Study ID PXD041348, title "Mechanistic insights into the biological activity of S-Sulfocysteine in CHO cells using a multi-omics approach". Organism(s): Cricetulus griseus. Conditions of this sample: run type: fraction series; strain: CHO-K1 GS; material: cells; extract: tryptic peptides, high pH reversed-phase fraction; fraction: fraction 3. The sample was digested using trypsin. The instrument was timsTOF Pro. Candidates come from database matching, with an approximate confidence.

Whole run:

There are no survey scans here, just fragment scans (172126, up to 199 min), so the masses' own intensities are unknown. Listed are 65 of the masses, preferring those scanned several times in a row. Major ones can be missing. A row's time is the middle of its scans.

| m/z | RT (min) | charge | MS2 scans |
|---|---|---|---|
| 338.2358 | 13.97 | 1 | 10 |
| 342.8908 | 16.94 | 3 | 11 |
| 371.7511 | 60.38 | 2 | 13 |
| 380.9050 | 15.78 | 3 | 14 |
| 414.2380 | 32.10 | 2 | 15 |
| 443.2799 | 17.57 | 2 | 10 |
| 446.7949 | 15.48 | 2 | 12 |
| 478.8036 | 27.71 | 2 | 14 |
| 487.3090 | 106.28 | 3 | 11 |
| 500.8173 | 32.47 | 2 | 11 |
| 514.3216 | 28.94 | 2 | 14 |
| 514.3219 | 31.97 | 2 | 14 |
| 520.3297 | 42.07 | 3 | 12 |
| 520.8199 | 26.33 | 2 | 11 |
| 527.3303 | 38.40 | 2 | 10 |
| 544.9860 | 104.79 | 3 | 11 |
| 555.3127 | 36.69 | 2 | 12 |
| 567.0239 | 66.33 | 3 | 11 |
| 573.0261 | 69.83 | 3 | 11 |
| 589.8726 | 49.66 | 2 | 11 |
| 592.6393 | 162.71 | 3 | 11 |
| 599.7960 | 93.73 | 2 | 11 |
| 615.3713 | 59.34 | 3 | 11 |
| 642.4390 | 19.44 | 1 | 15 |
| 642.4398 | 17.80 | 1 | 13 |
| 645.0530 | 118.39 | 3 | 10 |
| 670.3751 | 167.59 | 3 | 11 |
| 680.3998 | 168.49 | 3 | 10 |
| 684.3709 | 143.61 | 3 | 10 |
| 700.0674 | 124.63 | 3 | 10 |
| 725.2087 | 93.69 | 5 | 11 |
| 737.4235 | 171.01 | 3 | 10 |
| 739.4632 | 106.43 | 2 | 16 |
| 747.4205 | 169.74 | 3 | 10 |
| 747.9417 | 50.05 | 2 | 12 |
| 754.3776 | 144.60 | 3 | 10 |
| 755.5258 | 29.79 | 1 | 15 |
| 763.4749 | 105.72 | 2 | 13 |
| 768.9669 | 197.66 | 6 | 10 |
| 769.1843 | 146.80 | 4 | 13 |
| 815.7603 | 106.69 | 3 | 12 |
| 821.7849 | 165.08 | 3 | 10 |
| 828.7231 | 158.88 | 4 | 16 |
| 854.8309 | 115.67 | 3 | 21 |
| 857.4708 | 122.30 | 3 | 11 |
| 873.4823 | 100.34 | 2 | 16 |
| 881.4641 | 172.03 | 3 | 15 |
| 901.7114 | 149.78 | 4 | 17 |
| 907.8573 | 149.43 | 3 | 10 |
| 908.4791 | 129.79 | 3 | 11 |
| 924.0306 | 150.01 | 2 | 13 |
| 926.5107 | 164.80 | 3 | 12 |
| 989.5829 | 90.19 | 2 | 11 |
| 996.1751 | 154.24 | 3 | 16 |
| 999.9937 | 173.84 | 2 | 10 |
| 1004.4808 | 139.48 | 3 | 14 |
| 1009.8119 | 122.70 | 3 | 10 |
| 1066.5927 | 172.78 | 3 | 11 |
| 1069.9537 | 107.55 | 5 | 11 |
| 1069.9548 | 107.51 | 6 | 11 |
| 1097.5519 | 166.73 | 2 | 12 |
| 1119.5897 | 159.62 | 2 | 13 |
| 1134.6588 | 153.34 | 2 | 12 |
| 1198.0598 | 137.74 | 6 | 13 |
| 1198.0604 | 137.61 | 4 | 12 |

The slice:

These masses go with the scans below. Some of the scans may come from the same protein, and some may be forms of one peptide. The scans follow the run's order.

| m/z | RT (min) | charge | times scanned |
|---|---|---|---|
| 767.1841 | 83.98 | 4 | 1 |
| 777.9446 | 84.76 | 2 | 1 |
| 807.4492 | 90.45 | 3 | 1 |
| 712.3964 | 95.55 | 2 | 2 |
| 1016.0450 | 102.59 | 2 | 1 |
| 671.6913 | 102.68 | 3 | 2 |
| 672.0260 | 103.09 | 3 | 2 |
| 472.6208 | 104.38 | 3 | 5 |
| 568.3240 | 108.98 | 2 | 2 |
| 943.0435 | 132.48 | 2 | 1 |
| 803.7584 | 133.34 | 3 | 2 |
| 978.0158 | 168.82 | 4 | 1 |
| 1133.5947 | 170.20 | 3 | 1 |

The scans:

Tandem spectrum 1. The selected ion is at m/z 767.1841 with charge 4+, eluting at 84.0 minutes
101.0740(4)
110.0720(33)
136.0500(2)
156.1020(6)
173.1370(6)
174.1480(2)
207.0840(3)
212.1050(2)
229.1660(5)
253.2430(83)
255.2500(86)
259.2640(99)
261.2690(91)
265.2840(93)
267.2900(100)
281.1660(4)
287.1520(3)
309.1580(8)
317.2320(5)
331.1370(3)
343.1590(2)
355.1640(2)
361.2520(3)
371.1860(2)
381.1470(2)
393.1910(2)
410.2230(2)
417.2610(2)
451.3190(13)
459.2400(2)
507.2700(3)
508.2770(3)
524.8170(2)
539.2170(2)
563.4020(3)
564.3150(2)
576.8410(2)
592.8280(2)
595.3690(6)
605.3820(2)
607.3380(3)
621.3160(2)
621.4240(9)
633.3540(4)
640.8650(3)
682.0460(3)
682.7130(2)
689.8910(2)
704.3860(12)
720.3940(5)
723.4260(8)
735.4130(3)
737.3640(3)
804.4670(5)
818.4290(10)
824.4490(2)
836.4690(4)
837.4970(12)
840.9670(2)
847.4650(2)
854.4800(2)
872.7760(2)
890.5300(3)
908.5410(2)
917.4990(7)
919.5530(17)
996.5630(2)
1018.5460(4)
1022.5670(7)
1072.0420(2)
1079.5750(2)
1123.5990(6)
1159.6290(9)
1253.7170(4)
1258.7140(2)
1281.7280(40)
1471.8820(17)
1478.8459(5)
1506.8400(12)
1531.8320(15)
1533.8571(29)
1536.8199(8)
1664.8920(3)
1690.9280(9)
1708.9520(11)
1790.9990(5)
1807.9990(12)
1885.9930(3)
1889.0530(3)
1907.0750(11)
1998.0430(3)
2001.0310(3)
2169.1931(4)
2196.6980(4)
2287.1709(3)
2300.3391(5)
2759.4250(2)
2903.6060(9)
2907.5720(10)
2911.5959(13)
Explained peaks: 451.32 -> y1 +K[TMTpro]; 621.42 -> y3 +GI; 837.50 -> y5 +TD; 908.54 -> y6 +A; 1022.57 -> y7 +N; 1159.63 -> y8 +H; 1258.71 -> y9 +V; 507.27 -> b2 +[TMTpro]-SD; 621.32 -> b4 +GG; 720.39 -> b5 +V; 576.84 -> b6++ +K[TMTpro]; 1281.73 -> b7 +E; 689.89 -> b8++ +P; 1506.84 -> b9 +Q; 1708.95 -> b11 +TT; 1808.00 -> b12 +V; 1907.08 -> b13 +V; 682.05 -> b14+++ +H; 1079.58 -> b15++ +N; 890.53 -> y6-H2O; 1690.93 -> b11-H2O; 1791.00 -> b12-NH3; 1889.05 -> b13-H2O; 1478.85 -> a9; 110.07 -> H immonium
Candidate: [TMTpro]-SDGGVK[TMTpro]EPQTTVVHNATDGIK[TMTpro] (near certain, 99%)
Source protein: calcium/calmodulin-dependent protein kinase (Camk2g, A0A9J7J7M2)

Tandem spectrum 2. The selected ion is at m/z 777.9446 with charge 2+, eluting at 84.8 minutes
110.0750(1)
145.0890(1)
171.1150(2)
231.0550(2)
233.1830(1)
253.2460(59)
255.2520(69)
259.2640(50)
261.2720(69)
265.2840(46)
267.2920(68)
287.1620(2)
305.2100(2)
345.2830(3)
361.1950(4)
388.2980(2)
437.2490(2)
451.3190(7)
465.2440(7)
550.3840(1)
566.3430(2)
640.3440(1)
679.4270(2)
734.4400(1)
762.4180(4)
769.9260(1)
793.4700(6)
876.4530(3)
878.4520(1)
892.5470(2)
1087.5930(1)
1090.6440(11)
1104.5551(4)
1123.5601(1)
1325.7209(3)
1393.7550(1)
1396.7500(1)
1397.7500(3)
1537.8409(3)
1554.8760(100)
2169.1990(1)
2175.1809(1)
Explained peaks: 451.32 -> y1 +K[TMTpro]; 566.34 -> y2 +D; 679.43 -> y3 +L; 793.47 -> y4 +N; 892.55 -> y5 +V; 1090.64 -> y7 +PT; 465.24 -> b1 +[TMTpro]-C[Carbamidomethyl]; 762.42 -> b4 +PTV; 876.45 -> b5 +N; 1104.56 -> b7 +LD; 437.25 -> a1; 1554.88 -> prec
Candidate: [TMTpro]-C[Carbamidomethyl]PTVNLDK[TMTpro] (very likely, 90%)
Source protein: Large ribosomal subunit protein uL15 (Rpl27a, A0A8C2MJ85)

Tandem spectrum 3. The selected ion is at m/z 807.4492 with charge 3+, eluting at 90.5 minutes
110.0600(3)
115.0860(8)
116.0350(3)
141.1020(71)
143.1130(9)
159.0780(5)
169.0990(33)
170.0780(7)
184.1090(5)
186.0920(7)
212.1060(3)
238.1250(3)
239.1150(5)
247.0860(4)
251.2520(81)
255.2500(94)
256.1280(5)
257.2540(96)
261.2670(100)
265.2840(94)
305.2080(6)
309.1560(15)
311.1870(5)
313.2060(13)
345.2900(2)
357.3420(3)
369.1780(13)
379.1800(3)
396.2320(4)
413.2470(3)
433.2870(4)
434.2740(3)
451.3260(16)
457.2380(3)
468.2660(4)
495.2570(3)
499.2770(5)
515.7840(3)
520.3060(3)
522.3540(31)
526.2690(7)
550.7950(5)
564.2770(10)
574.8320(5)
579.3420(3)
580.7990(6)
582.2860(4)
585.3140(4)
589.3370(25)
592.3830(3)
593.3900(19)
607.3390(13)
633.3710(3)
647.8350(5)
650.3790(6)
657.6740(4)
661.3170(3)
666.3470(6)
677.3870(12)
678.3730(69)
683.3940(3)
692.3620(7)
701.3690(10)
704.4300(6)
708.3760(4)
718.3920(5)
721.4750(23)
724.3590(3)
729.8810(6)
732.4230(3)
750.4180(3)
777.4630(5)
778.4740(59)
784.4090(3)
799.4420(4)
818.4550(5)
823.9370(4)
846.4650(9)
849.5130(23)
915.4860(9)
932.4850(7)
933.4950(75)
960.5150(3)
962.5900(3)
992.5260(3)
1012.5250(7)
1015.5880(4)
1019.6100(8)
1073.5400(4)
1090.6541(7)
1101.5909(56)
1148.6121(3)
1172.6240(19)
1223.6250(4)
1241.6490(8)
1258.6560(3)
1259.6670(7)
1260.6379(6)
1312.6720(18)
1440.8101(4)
Explained peaks: 451.33 -> y1 +K[TMTpro]; 522.35 -> y2 +A; 593.39 -> y3 +A; 778.47 -> y5 +GQ; 849.51 -> y6 +A; 962.59 -> y7 +L; 1019.61 -> y8 +G; 1090.65 -> y9 +A; 520.31 -> b2 +[TMTpro]-QS; 607.34 -> b3 +S; 678.37 -> b4 +A; 846.47 -> b6 +PA; 933.50 -> b7 +S; 1101.59 -> b9 +PA; 1172.62 -> b10 +A; 1259.67 -> b11 +S; 704.43 -> y4-NH3; 915.49 -> b7-H2O; 1012.53 -> b8-H2O; 1241.65 -> b11-H2O; 1312.67 -> b12-H2O; 579.34 -> a3; 650.38 -> a4; 256.13 -> SAP internal; 495.26 -> PASPAA internal
Candidate: [TMTpro]-QSSAPASPAASAAGLAGQAAK[TMTpro] (near certain, 99%)
Source protein: calcium/calmodulin-dependent protein kinase (Camk2g, A0A9J7J7M2)

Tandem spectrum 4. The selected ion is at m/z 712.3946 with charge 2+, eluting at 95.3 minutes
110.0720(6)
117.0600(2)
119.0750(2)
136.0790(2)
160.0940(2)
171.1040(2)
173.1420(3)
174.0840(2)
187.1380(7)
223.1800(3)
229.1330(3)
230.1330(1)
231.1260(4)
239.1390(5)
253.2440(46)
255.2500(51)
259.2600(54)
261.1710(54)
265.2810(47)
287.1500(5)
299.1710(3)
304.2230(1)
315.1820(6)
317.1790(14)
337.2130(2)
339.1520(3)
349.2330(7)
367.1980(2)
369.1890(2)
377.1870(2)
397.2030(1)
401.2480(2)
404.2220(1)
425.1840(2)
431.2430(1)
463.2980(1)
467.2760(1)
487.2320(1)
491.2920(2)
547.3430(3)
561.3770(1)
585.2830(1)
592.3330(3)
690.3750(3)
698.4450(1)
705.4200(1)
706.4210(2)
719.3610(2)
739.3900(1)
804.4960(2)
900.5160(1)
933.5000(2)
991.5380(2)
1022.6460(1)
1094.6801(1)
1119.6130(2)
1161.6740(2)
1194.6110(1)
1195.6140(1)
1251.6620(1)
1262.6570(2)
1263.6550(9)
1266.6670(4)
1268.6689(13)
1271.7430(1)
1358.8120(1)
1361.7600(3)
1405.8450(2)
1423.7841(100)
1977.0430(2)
Explained peaks: 404.22 -> y3 +QTR; 719.36 -> y6 +VSE; 933.50 -> y8 +TL; 491.29 -> b1 +[TMTpro]-W; 592.33 -> b2 +T; 705.42 -> b3 +L; 804.50 -> b4 +V; 463.30 -> a1; 1423.78 -> prec
Candidate: [TMTpro]-WTLVSEQTR (toss-up, 50%)
Source protein: Large ribosomal subunit protein uL15 (Rpl27a, A0A8C2MJ85), if the peptide is right

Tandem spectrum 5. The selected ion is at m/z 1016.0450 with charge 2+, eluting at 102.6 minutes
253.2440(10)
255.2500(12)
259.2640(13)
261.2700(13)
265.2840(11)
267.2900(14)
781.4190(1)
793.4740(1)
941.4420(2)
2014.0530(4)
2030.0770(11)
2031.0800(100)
Explained peaks: 793.47 -> y4; 781.42 -> b4; 941.44 -> b5 +C[Carbamidomethyl]; 2031.08 -> prec
Candidate: [TMTpro]-NQSFC[Carbamidomethyl]PTVNLDK[TMTpro] (very likely, 90%)
Source protein: Large ribosomal subunit protein uL15 (Rpl27a, A0A8C2MJ85)

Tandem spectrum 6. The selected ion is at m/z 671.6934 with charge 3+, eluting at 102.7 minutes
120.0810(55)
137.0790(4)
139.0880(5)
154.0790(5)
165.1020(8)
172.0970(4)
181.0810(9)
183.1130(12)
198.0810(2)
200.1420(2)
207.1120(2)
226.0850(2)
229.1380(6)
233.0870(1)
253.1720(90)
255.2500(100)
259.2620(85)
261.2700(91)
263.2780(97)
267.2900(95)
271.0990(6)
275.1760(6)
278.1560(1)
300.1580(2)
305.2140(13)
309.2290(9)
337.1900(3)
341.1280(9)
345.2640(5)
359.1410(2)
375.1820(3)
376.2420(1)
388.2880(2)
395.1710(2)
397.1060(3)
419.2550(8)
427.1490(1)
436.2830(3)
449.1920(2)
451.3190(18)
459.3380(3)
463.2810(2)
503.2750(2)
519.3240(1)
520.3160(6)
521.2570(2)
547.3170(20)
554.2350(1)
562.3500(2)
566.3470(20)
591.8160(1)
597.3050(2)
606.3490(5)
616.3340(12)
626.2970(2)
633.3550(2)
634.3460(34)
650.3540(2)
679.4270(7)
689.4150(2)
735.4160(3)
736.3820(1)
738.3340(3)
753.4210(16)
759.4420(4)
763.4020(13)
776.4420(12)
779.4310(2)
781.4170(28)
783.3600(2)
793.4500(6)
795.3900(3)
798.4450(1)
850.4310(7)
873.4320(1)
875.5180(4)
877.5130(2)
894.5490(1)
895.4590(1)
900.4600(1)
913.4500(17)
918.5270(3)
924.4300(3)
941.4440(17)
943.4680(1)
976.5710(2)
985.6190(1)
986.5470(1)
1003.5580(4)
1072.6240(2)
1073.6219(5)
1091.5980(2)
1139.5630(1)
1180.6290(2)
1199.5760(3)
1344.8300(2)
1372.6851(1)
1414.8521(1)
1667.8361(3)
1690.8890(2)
Explained peaks: none
Candidate: unidentified

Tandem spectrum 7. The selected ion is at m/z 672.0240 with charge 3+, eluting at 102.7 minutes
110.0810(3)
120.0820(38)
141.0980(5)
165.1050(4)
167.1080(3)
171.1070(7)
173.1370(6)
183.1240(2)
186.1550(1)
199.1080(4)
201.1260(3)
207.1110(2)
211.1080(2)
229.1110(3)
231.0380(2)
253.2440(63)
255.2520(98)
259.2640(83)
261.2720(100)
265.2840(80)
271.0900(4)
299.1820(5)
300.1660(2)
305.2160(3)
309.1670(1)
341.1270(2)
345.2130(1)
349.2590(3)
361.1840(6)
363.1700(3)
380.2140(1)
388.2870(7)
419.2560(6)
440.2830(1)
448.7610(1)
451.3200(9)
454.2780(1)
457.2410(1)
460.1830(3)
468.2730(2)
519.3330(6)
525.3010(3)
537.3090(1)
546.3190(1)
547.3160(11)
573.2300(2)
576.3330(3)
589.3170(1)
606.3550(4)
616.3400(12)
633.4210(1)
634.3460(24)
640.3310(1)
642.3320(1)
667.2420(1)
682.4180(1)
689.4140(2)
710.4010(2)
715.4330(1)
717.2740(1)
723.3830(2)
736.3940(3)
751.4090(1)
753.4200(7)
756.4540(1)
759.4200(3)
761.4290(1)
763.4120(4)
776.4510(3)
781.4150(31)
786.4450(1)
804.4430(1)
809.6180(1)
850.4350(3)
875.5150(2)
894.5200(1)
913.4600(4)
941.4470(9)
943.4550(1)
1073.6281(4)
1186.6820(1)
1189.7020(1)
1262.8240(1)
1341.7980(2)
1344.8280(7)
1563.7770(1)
Compared with scan 5, this peptide measures about 17.03 Da lighter. Recurring here: scan 5's b4 and b5. Shifted by that mass: scan 5's y4 to 776.45.
Explained peaks: 451.32 -> y1 +K[TMTpro]; 776.45 -> y4 +N[Ammonia-loss]LD; 875.52 -> y5 +V; 1073.63 -> y7 +PT; 537.31 -> y7++; 419.26 -> b1 +[TMTpro]-N; 547.32 -> b2 +Q; 634.35 -> b3 +S; 781.42 -> b4 +F; 941.45 -> b5 +C[Carbamidomethyl]; 759.42 -> y4-NH3; 380.21 -> y4-NH3++; 616.34 -> b3-H2O; 763.41 -> b4-H2O; 606.36 -> a3; 753.42 -> a4; 120.08 -> F immonium; 305.22 -> whole tag
Candidate: [TMTpro]-NQSFC[Carbamidomethyl]PTVN[Ammonia-loss]LDK[TMTpro] (likely, 70%)
Source protein: Large ribosomal subunit protein uL15 (Rpl27a, A0A8C2MJ85), if the peptide is right

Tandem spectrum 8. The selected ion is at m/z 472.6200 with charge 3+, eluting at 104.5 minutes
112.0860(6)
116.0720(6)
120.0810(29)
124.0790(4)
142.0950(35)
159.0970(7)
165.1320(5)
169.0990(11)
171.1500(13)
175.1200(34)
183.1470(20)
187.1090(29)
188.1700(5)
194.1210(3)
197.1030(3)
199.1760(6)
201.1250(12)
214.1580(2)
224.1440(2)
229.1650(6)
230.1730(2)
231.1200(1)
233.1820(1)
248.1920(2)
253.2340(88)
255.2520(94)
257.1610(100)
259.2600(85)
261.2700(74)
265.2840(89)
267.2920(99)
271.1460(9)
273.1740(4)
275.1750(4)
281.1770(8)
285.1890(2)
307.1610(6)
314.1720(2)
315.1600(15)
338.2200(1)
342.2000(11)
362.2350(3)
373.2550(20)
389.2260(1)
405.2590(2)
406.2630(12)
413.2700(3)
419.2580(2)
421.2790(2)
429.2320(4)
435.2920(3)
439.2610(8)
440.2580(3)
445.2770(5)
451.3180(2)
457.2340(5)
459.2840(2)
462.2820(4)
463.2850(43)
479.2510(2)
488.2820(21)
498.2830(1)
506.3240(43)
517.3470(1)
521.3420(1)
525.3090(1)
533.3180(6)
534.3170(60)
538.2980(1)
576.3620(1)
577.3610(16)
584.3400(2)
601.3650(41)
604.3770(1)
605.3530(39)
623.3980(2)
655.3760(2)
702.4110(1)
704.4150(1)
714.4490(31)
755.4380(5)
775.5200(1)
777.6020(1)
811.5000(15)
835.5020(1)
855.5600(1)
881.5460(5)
Explained peaks: 175.12 -> y1 +R; 373.26 -> y3 +VV; 488.28 -> y4 +D; 601.37 -> y5 +I; 714.45 -> y6 +I; 811.50 -> y7 +P; 406.26 -> b1 +[TMTpro]-T; 463.29 -> b2 +G; 534.32 -> b3 +A; 605.35 -> b4 +A; 702.41 -> b5 +P; 257.16 -> y2-NH3; 584.34 -> y5-NH3; 445.28 -> b2-H2O; 435.29 -> a2; 506.32 -> a3; 577.36 -> a4; 314.17 -> DVV internal; 342.20 -> IID internal; 112.09 -> R-NH3 immonium
Candidate: [TMTpro]-TGAAPIIDVVR (near certain, 99%)
Source protein: Large ribosomal subunit protein uL15 (Rpl27a, A0A8C2MJ85)

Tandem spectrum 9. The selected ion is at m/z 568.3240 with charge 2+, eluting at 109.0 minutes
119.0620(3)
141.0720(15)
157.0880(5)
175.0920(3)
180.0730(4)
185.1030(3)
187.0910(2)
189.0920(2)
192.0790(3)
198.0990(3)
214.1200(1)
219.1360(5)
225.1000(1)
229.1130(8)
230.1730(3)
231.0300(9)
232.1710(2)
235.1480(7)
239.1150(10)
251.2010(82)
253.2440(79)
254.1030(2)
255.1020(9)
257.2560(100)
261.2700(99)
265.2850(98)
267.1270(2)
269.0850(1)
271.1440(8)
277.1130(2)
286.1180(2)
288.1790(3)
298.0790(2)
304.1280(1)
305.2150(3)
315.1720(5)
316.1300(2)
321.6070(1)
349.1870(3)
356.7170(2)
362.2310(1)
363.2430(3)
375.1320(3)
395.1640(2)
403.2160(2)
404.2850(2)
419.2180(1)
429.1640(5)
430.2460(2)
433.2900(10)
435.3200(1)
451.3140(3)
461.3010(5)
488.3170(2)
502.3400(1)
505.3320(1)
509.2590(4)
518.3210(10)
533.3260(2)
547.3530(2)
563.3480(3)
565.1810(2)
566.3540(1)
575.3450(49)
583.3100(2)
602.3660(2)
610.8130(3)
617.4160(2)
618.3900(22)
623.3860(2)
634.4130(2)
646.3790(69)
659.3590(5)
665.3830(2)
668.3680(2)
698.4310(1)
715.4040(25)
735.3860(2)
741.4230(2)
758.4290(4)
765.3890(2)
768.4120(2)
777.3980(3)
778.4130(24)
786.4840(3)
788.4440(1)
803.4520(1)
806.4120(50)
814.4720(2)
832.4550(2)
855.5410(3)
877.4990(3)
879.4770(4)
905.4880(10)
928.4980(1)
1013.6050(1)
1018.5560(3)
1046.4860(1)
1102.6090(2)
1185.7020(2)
Explained peaks: 362.23 -> b1 +[TMTpro]-G; 461.30 -> b2 +V; 518.32 -> b3 +G; 575.35 -> b4 +G; 646.38 -> b5 +A; 806.41 -> b6 +C[Carbamidomethyl]; 905.49 -> b7 +V; 1018.56 -> b8 +L; 778.41 -> a6
Candidate: [TMTpro]-GVGGAC[Carbamidomethyl]VLV (near certain, 99%)
Source protein: Large ribosomal subunit protein uL15 (Rpl27a, A0A8C2MJ85)

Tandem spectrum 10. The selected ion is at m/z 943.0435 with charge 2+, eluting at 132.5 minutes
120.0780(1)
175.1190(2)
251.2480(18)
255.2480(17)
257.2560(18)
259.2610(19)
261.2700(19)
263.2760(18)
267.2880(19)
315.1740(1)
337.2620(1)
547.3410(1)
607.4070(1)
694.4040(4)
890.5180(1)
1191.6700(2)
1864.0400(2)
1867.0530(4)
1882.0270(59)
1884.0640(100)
Explained peaks: 607.41 -> y3 +GVK[TMTpro]; 1191.67 -> y8; 547.34 -> b2 +[TMTpro]-EL; 694.40 -> b3 +F; 890.52 -> b5 +PV; 120.08 -> F immonium
Candidate: [TMTpro]-ELFPVQMEGVK[TMTpro] (very likely, 90%)
Source protein: Putative import receptor subunit TOM40 like protein (H671_21123, A0A061HVR3)

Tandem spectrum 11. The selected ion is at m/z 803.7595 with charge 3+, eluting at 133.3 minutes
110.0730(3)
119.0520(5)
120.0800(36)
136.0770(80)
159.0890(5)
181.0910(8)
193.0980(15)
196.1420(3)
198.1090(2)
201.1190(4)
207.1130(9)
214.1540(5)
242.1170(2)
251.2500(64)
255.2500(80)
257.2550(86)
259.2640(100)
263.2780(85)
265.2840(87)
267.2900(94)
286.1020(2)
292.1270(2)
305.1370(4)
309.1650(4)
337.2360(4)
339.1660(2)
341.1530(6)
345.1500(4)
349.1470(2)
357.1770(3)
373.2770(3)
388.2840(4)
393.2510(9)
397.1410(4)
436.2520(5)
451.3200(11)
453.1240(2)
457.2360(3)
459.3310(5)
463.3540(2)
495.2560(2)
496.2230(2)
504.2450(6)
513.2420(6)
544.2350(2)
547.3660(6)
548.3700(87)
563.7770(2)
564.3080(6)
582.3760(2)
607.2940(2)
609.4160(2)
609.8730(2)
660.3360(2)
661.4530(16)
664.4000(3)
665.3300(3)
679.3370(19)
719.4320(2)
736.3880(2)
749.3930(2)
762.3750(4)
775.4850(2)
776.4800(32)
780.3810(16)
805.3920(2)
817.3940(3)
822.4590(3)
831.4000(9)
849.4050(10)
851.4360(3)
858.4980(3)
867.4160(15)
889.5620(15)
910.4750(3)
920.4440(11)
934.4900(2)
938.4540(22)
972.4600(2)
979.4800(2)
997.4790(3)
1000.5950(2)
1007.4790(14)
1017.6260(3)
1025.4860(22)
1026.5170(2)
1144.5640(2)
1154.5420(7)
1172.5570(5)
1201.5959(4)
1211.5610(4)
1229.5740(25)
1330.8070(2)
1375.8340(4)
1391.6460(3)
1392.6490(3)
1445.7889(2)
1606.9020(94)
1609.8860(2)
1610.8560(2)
Explained peaks: 451.32 -> y1 +K[TMTpro]; 548.37 -> y2 +P; 661.45 -> y3 +L; 776.48 -> y4 +D; 889.56 -> y5 +L; 1017.63 -> y6 +Q; 436.25 -> b1 +[TMTpro]-M; 564.31 -> b2 +Q; 679.34 -> b3 +D; 780.38 -> b4 +T; 867.42 -> b5 +S; 938.45 -> b6 +A; 1025.49 -> b7 +S; 1172.56 -> b8 +F; 1229.57 -> b9 +G; 1392.65 -> b10 +Y; 1000.60 -> y6-NH3; 762.38 -> b4-H2O; 849.41 -> b5-H2O; 920.44 -> b6-H2O; 1007.48 -> b7-H2O; 1154.54 -> b8-H2O; 1211.56 -> b9-H2O; 1144.56 -> a8; 292.13 -> SFG internal; 349.15 -> GYQ internal; 357.18 -> QLD internal; 120.08 -> F immonium; 136.08 -> Y immonium
Candidate: [TMTpro]-MQDTSASFGYQLDLPK[TMTpro] (near certain, 99%)
Source protein: Putative import receptor subunit TOM40 like protein (H671_21123, A0A061HVR3)

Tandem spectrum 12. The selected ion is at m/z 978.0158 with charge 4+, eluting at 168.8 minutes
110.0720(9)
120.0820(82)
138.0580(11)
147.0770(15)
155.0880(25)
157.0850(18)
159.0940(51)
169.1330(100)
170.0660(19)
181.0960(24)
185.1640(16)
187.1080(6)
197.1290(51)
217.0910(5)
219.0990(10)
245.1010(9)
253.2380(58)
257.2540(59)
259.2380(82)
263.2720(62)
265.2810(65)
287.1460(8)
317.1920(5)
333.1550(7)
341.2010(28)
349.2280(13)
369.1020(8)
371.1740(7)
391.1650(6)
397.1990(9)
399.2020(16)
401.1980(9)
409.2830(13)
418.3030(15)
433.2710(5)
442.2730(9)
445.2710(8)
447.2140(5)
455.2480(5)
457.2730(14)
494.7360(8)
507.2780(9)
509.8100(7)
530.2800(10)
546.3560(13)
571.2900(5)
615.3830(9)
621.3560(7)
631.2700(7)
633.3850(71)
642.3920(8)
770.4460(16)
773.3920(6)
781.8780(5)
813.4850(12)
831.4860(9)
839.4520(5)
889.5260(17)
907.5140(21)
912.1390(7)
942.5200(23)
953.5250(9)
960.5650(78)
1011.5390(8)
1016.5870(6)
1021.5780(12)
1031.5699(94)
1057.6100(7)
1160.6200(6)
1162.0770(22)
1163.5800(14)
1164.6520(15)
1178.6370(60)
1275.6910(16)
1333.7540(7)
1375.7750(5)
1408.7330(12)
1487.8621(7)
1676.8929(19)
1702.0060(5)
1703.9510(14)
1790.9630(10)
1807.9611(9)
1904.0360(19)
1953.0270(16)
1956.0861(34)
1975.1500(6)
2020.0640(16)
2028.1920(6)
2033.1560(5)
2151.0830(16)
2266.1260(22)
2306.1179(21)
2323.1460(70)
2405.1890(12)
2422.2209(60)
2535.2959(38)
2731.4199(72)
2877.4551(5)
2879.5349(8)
Explained peaks: 442.27 -> y4; 642.39 -> y6 +LS; 770.45 -> y7 +Q; 907.51 -> y8 +H; 1703.95 -> y16; 1790.96 -> y17 +S; 2020.06 -> y19 +DN; 2151.08 -> y20 +M; 2266.13 -> y21 +D; 2323.15 -> y22 +G; 1162.08 -> y22++; 2422.22 -> y23 +V; 2535.30 -> y24 +L; 2731.42 -> y26 +PV; 433.27 -> b1 +[TMTpro]-Q; 546.36 -> b2 +L; 633.39 -> b3 +S; 831.49 -> b5 +PT; 1031.57 -> b7 +EA; 1178.64 -> b8 +F; 1275.69 -> b9 +P; 1487.86 -> b11 +VL; 2306.12 -> y22-NH3; 2405.19 -> y23-NH3; 615.38 -> b3-H2O; 813.49 -> b5-H2O; 942.52 -> b6-H2O; 1160.62 -> b8-H2O; 169.13 -> PV-CO internal; 197.13 -> PV internal; 409.28 -> PVLV internal; 110.07 -> H immonium; 120.08 -> F immonium
Candidate: [TMTpro]-QLSPTEAFPVLVGDMDNSGSLNAQIIHQLSPGLR (near certain, 99%)
Source protein: Putative import receptor subunit TOM40 like protein (H671_21123, A0A061HVR3)
Another precursor seems to contribute: [TMTpro]-IPTSSVAGFDELVWQ (2+, m/z 977.02): 147.08 -> y1; 333.16 -> y2; 889.53 -> b6; 960.57 -> b7; 1163.58 -> y10; 1164.65 -> b9; 1408.73 -> b11

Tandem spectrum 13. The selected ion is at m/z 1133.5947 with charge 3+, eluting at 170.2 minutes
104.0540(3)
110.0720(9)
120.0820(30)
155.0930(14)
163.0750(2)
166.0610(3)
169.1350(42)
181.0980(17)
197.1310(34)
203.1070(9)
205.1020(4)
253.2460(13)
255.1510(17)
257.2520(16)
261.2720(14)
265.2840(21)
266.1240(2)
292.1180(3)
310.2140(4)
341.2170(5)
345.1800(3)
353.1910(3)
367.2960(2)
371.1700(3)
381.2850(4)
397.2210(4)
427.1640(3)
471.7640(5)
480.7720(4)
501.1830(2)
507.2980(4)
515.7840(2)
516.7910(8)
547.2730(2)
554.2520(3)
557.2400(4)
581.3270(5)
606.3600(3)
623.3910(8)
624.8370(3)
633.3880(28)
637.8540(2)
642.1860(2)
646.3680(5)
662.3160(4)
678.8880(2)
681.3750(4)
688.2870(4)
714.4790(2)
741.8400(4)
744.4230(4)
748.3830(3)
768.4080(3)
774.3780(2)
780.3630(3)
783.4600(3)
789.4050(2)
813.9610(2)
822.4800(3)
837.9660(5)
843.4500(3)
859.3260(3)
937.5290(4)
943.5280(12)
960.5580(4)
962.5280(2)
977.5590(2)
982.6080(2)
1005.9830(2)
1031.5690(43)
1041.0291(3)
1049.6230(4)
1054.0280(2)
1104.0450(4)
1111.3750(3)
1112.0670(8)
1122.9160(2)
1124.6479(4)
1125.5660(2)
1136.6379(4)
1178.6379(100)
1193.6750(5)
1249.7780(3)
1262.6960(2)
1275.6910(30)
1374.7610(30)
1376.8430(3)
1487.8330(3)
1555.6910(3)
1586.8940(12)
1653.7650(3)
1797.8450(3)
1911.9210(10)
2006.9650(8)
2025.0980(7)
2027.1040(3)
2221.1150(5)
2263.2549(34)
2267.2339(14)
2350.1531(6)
Relative to scan 12, this peptide measures about 510.27 Da lighter. Shared peaks include that scan's b3, b7, b8, b9 and b11. Shifted by that mass: that scan's y16 to 1193.68 (y11 here), y23 to 1911.92 (y18 here), y26 to 2221.12 (y21 here).
Explained peaks: 397.22 -> y3 +HQL; 623.39 -> y5 +II; 822.48 -> y7 +AQ; 1049.62 -> y9 +LN; 1136.64 -> y10 +S; 1193.68 -> y11 +G; 1911.92 -> y18; 2221.12 -> y21 +PVL; 633.39 -> b3 +[TMTpro]-QLS; 1031.57 -> b7; 1178.64 -> b8 +F; 1275.69 -> b9 +P; 1374.76 -> b10 +V; 1487.83 -> b11 +L; 1586.89 -> b12 +V; 2350.15 -> b20; 606.36 -> y5-NH3; 516.79 -> y9-NH3++; 1262.70 -> y12-H2O; 2006.97 -> y19-H2O; 1054.03 -> y20-NH3++; 266.12 -> HQ internal; 310.21 -> PVL internal; 581.33 -> PVLVGD internal; 104.05 -> M immonium; 110.07 -> H immonium; 120.08 -> F immonium
Candidate: [TMTpro]-QLSPTEAFPVLVGDMDNSGSLNAQIIHQL (very likely, 90%)
Source protein: Putative import receptor subunit TOM40 like protein (H671_21123, A0A061HVR3)

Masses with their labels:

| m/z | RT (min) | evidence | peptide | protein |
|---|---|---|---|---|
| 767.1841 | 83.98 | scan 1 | [TMTpro]-SDGGVK[TMTpro]EPQTTVVHNATDGIK[TMTpro] | Camk2g |
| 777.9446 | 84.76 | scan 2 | [TMTpro]-C[Carbamidomethyl]PTVNLDK[TMTpro] | Rpl27a |
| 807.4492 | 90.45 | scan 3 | [TMTpro]-QSSAPASPAASAAGLAGQAAK[TMTpro] | Camk2g |
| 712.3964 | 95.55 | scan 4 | [TMTpro]-WTLVSEQTR (only a guess) | Rpl27a, if the peptide is right |
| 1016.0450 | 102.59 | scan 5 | [TMTpro]-NQSFC[Carbamidomethyl]PTVNLDK[TMTpro] | Rpl27a |
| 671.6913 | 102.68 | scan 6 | unlabelled | - |
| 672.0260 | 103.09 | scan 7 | [TMTpro]-NQSFC[Carbamidomethyl]PTVN[Ammonia-loss]LDK[TMTpro] (uncertain) | Rpl27a, if the peptide is right |
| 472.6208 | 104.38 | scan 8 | [TMTpro]-TGAAPIIDVVR | Rpl27a |
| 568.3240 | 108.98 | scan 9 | [TMTpro]-GVGGAC[Carbamidomethyl]VLV | Rpl27a |
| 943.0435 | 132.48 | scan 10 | [TMTpro]-ELFPVQMEGVK[TMTpro] | Putative import receptor subunit TOM40 like protein (A0A061HVR3) |
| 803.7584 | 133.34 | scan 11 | [TMTpro]-MQDTSASFGYQLDLPK[TMTpro] | Putative import receptor subunit TOM40 like protein (A0A061HVR3) |
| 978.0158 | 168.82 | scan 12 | [TMTpro]-QLSPTEAFPVLVGDMDNSGSLNAQIIHQLSPGLR | Putative import receptor subunit TOM40 like protein (A0A061HVR3) |
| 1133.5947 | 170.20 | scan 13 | [TMTpro]-QLSPTEAFPVLVGDMDNSGSLNAQIIHQL | Putative import receptor subunit TOM40 like protein (A0A061HVR3) |

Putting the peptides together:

- Scans 1 and 3: 2 peptides of calcium/calmodulin-dependent protein kinase (Camk2g, A0A9J7J7M2). These scans cover residues 319-339 and 346-366 of its 554 residues.
- Scans 2, 5, 8 and 9: 4 peptides of Large ribosomal subunit protein uL15 (Rpl27a, A0A8C2MJ85). These scans cover residues 68-79, 97-107 and 141-149 of its 150 residues. Scans 4 and 7 may belong here too.
- Scans 10, 11, 12 and 13: 4 peptides of Putative import receptor subunit TOM40 like protein (H671_21123, A0A061HVR3). These scans cover residues 208-218, 273-306 and 427-442 of its 494 residues.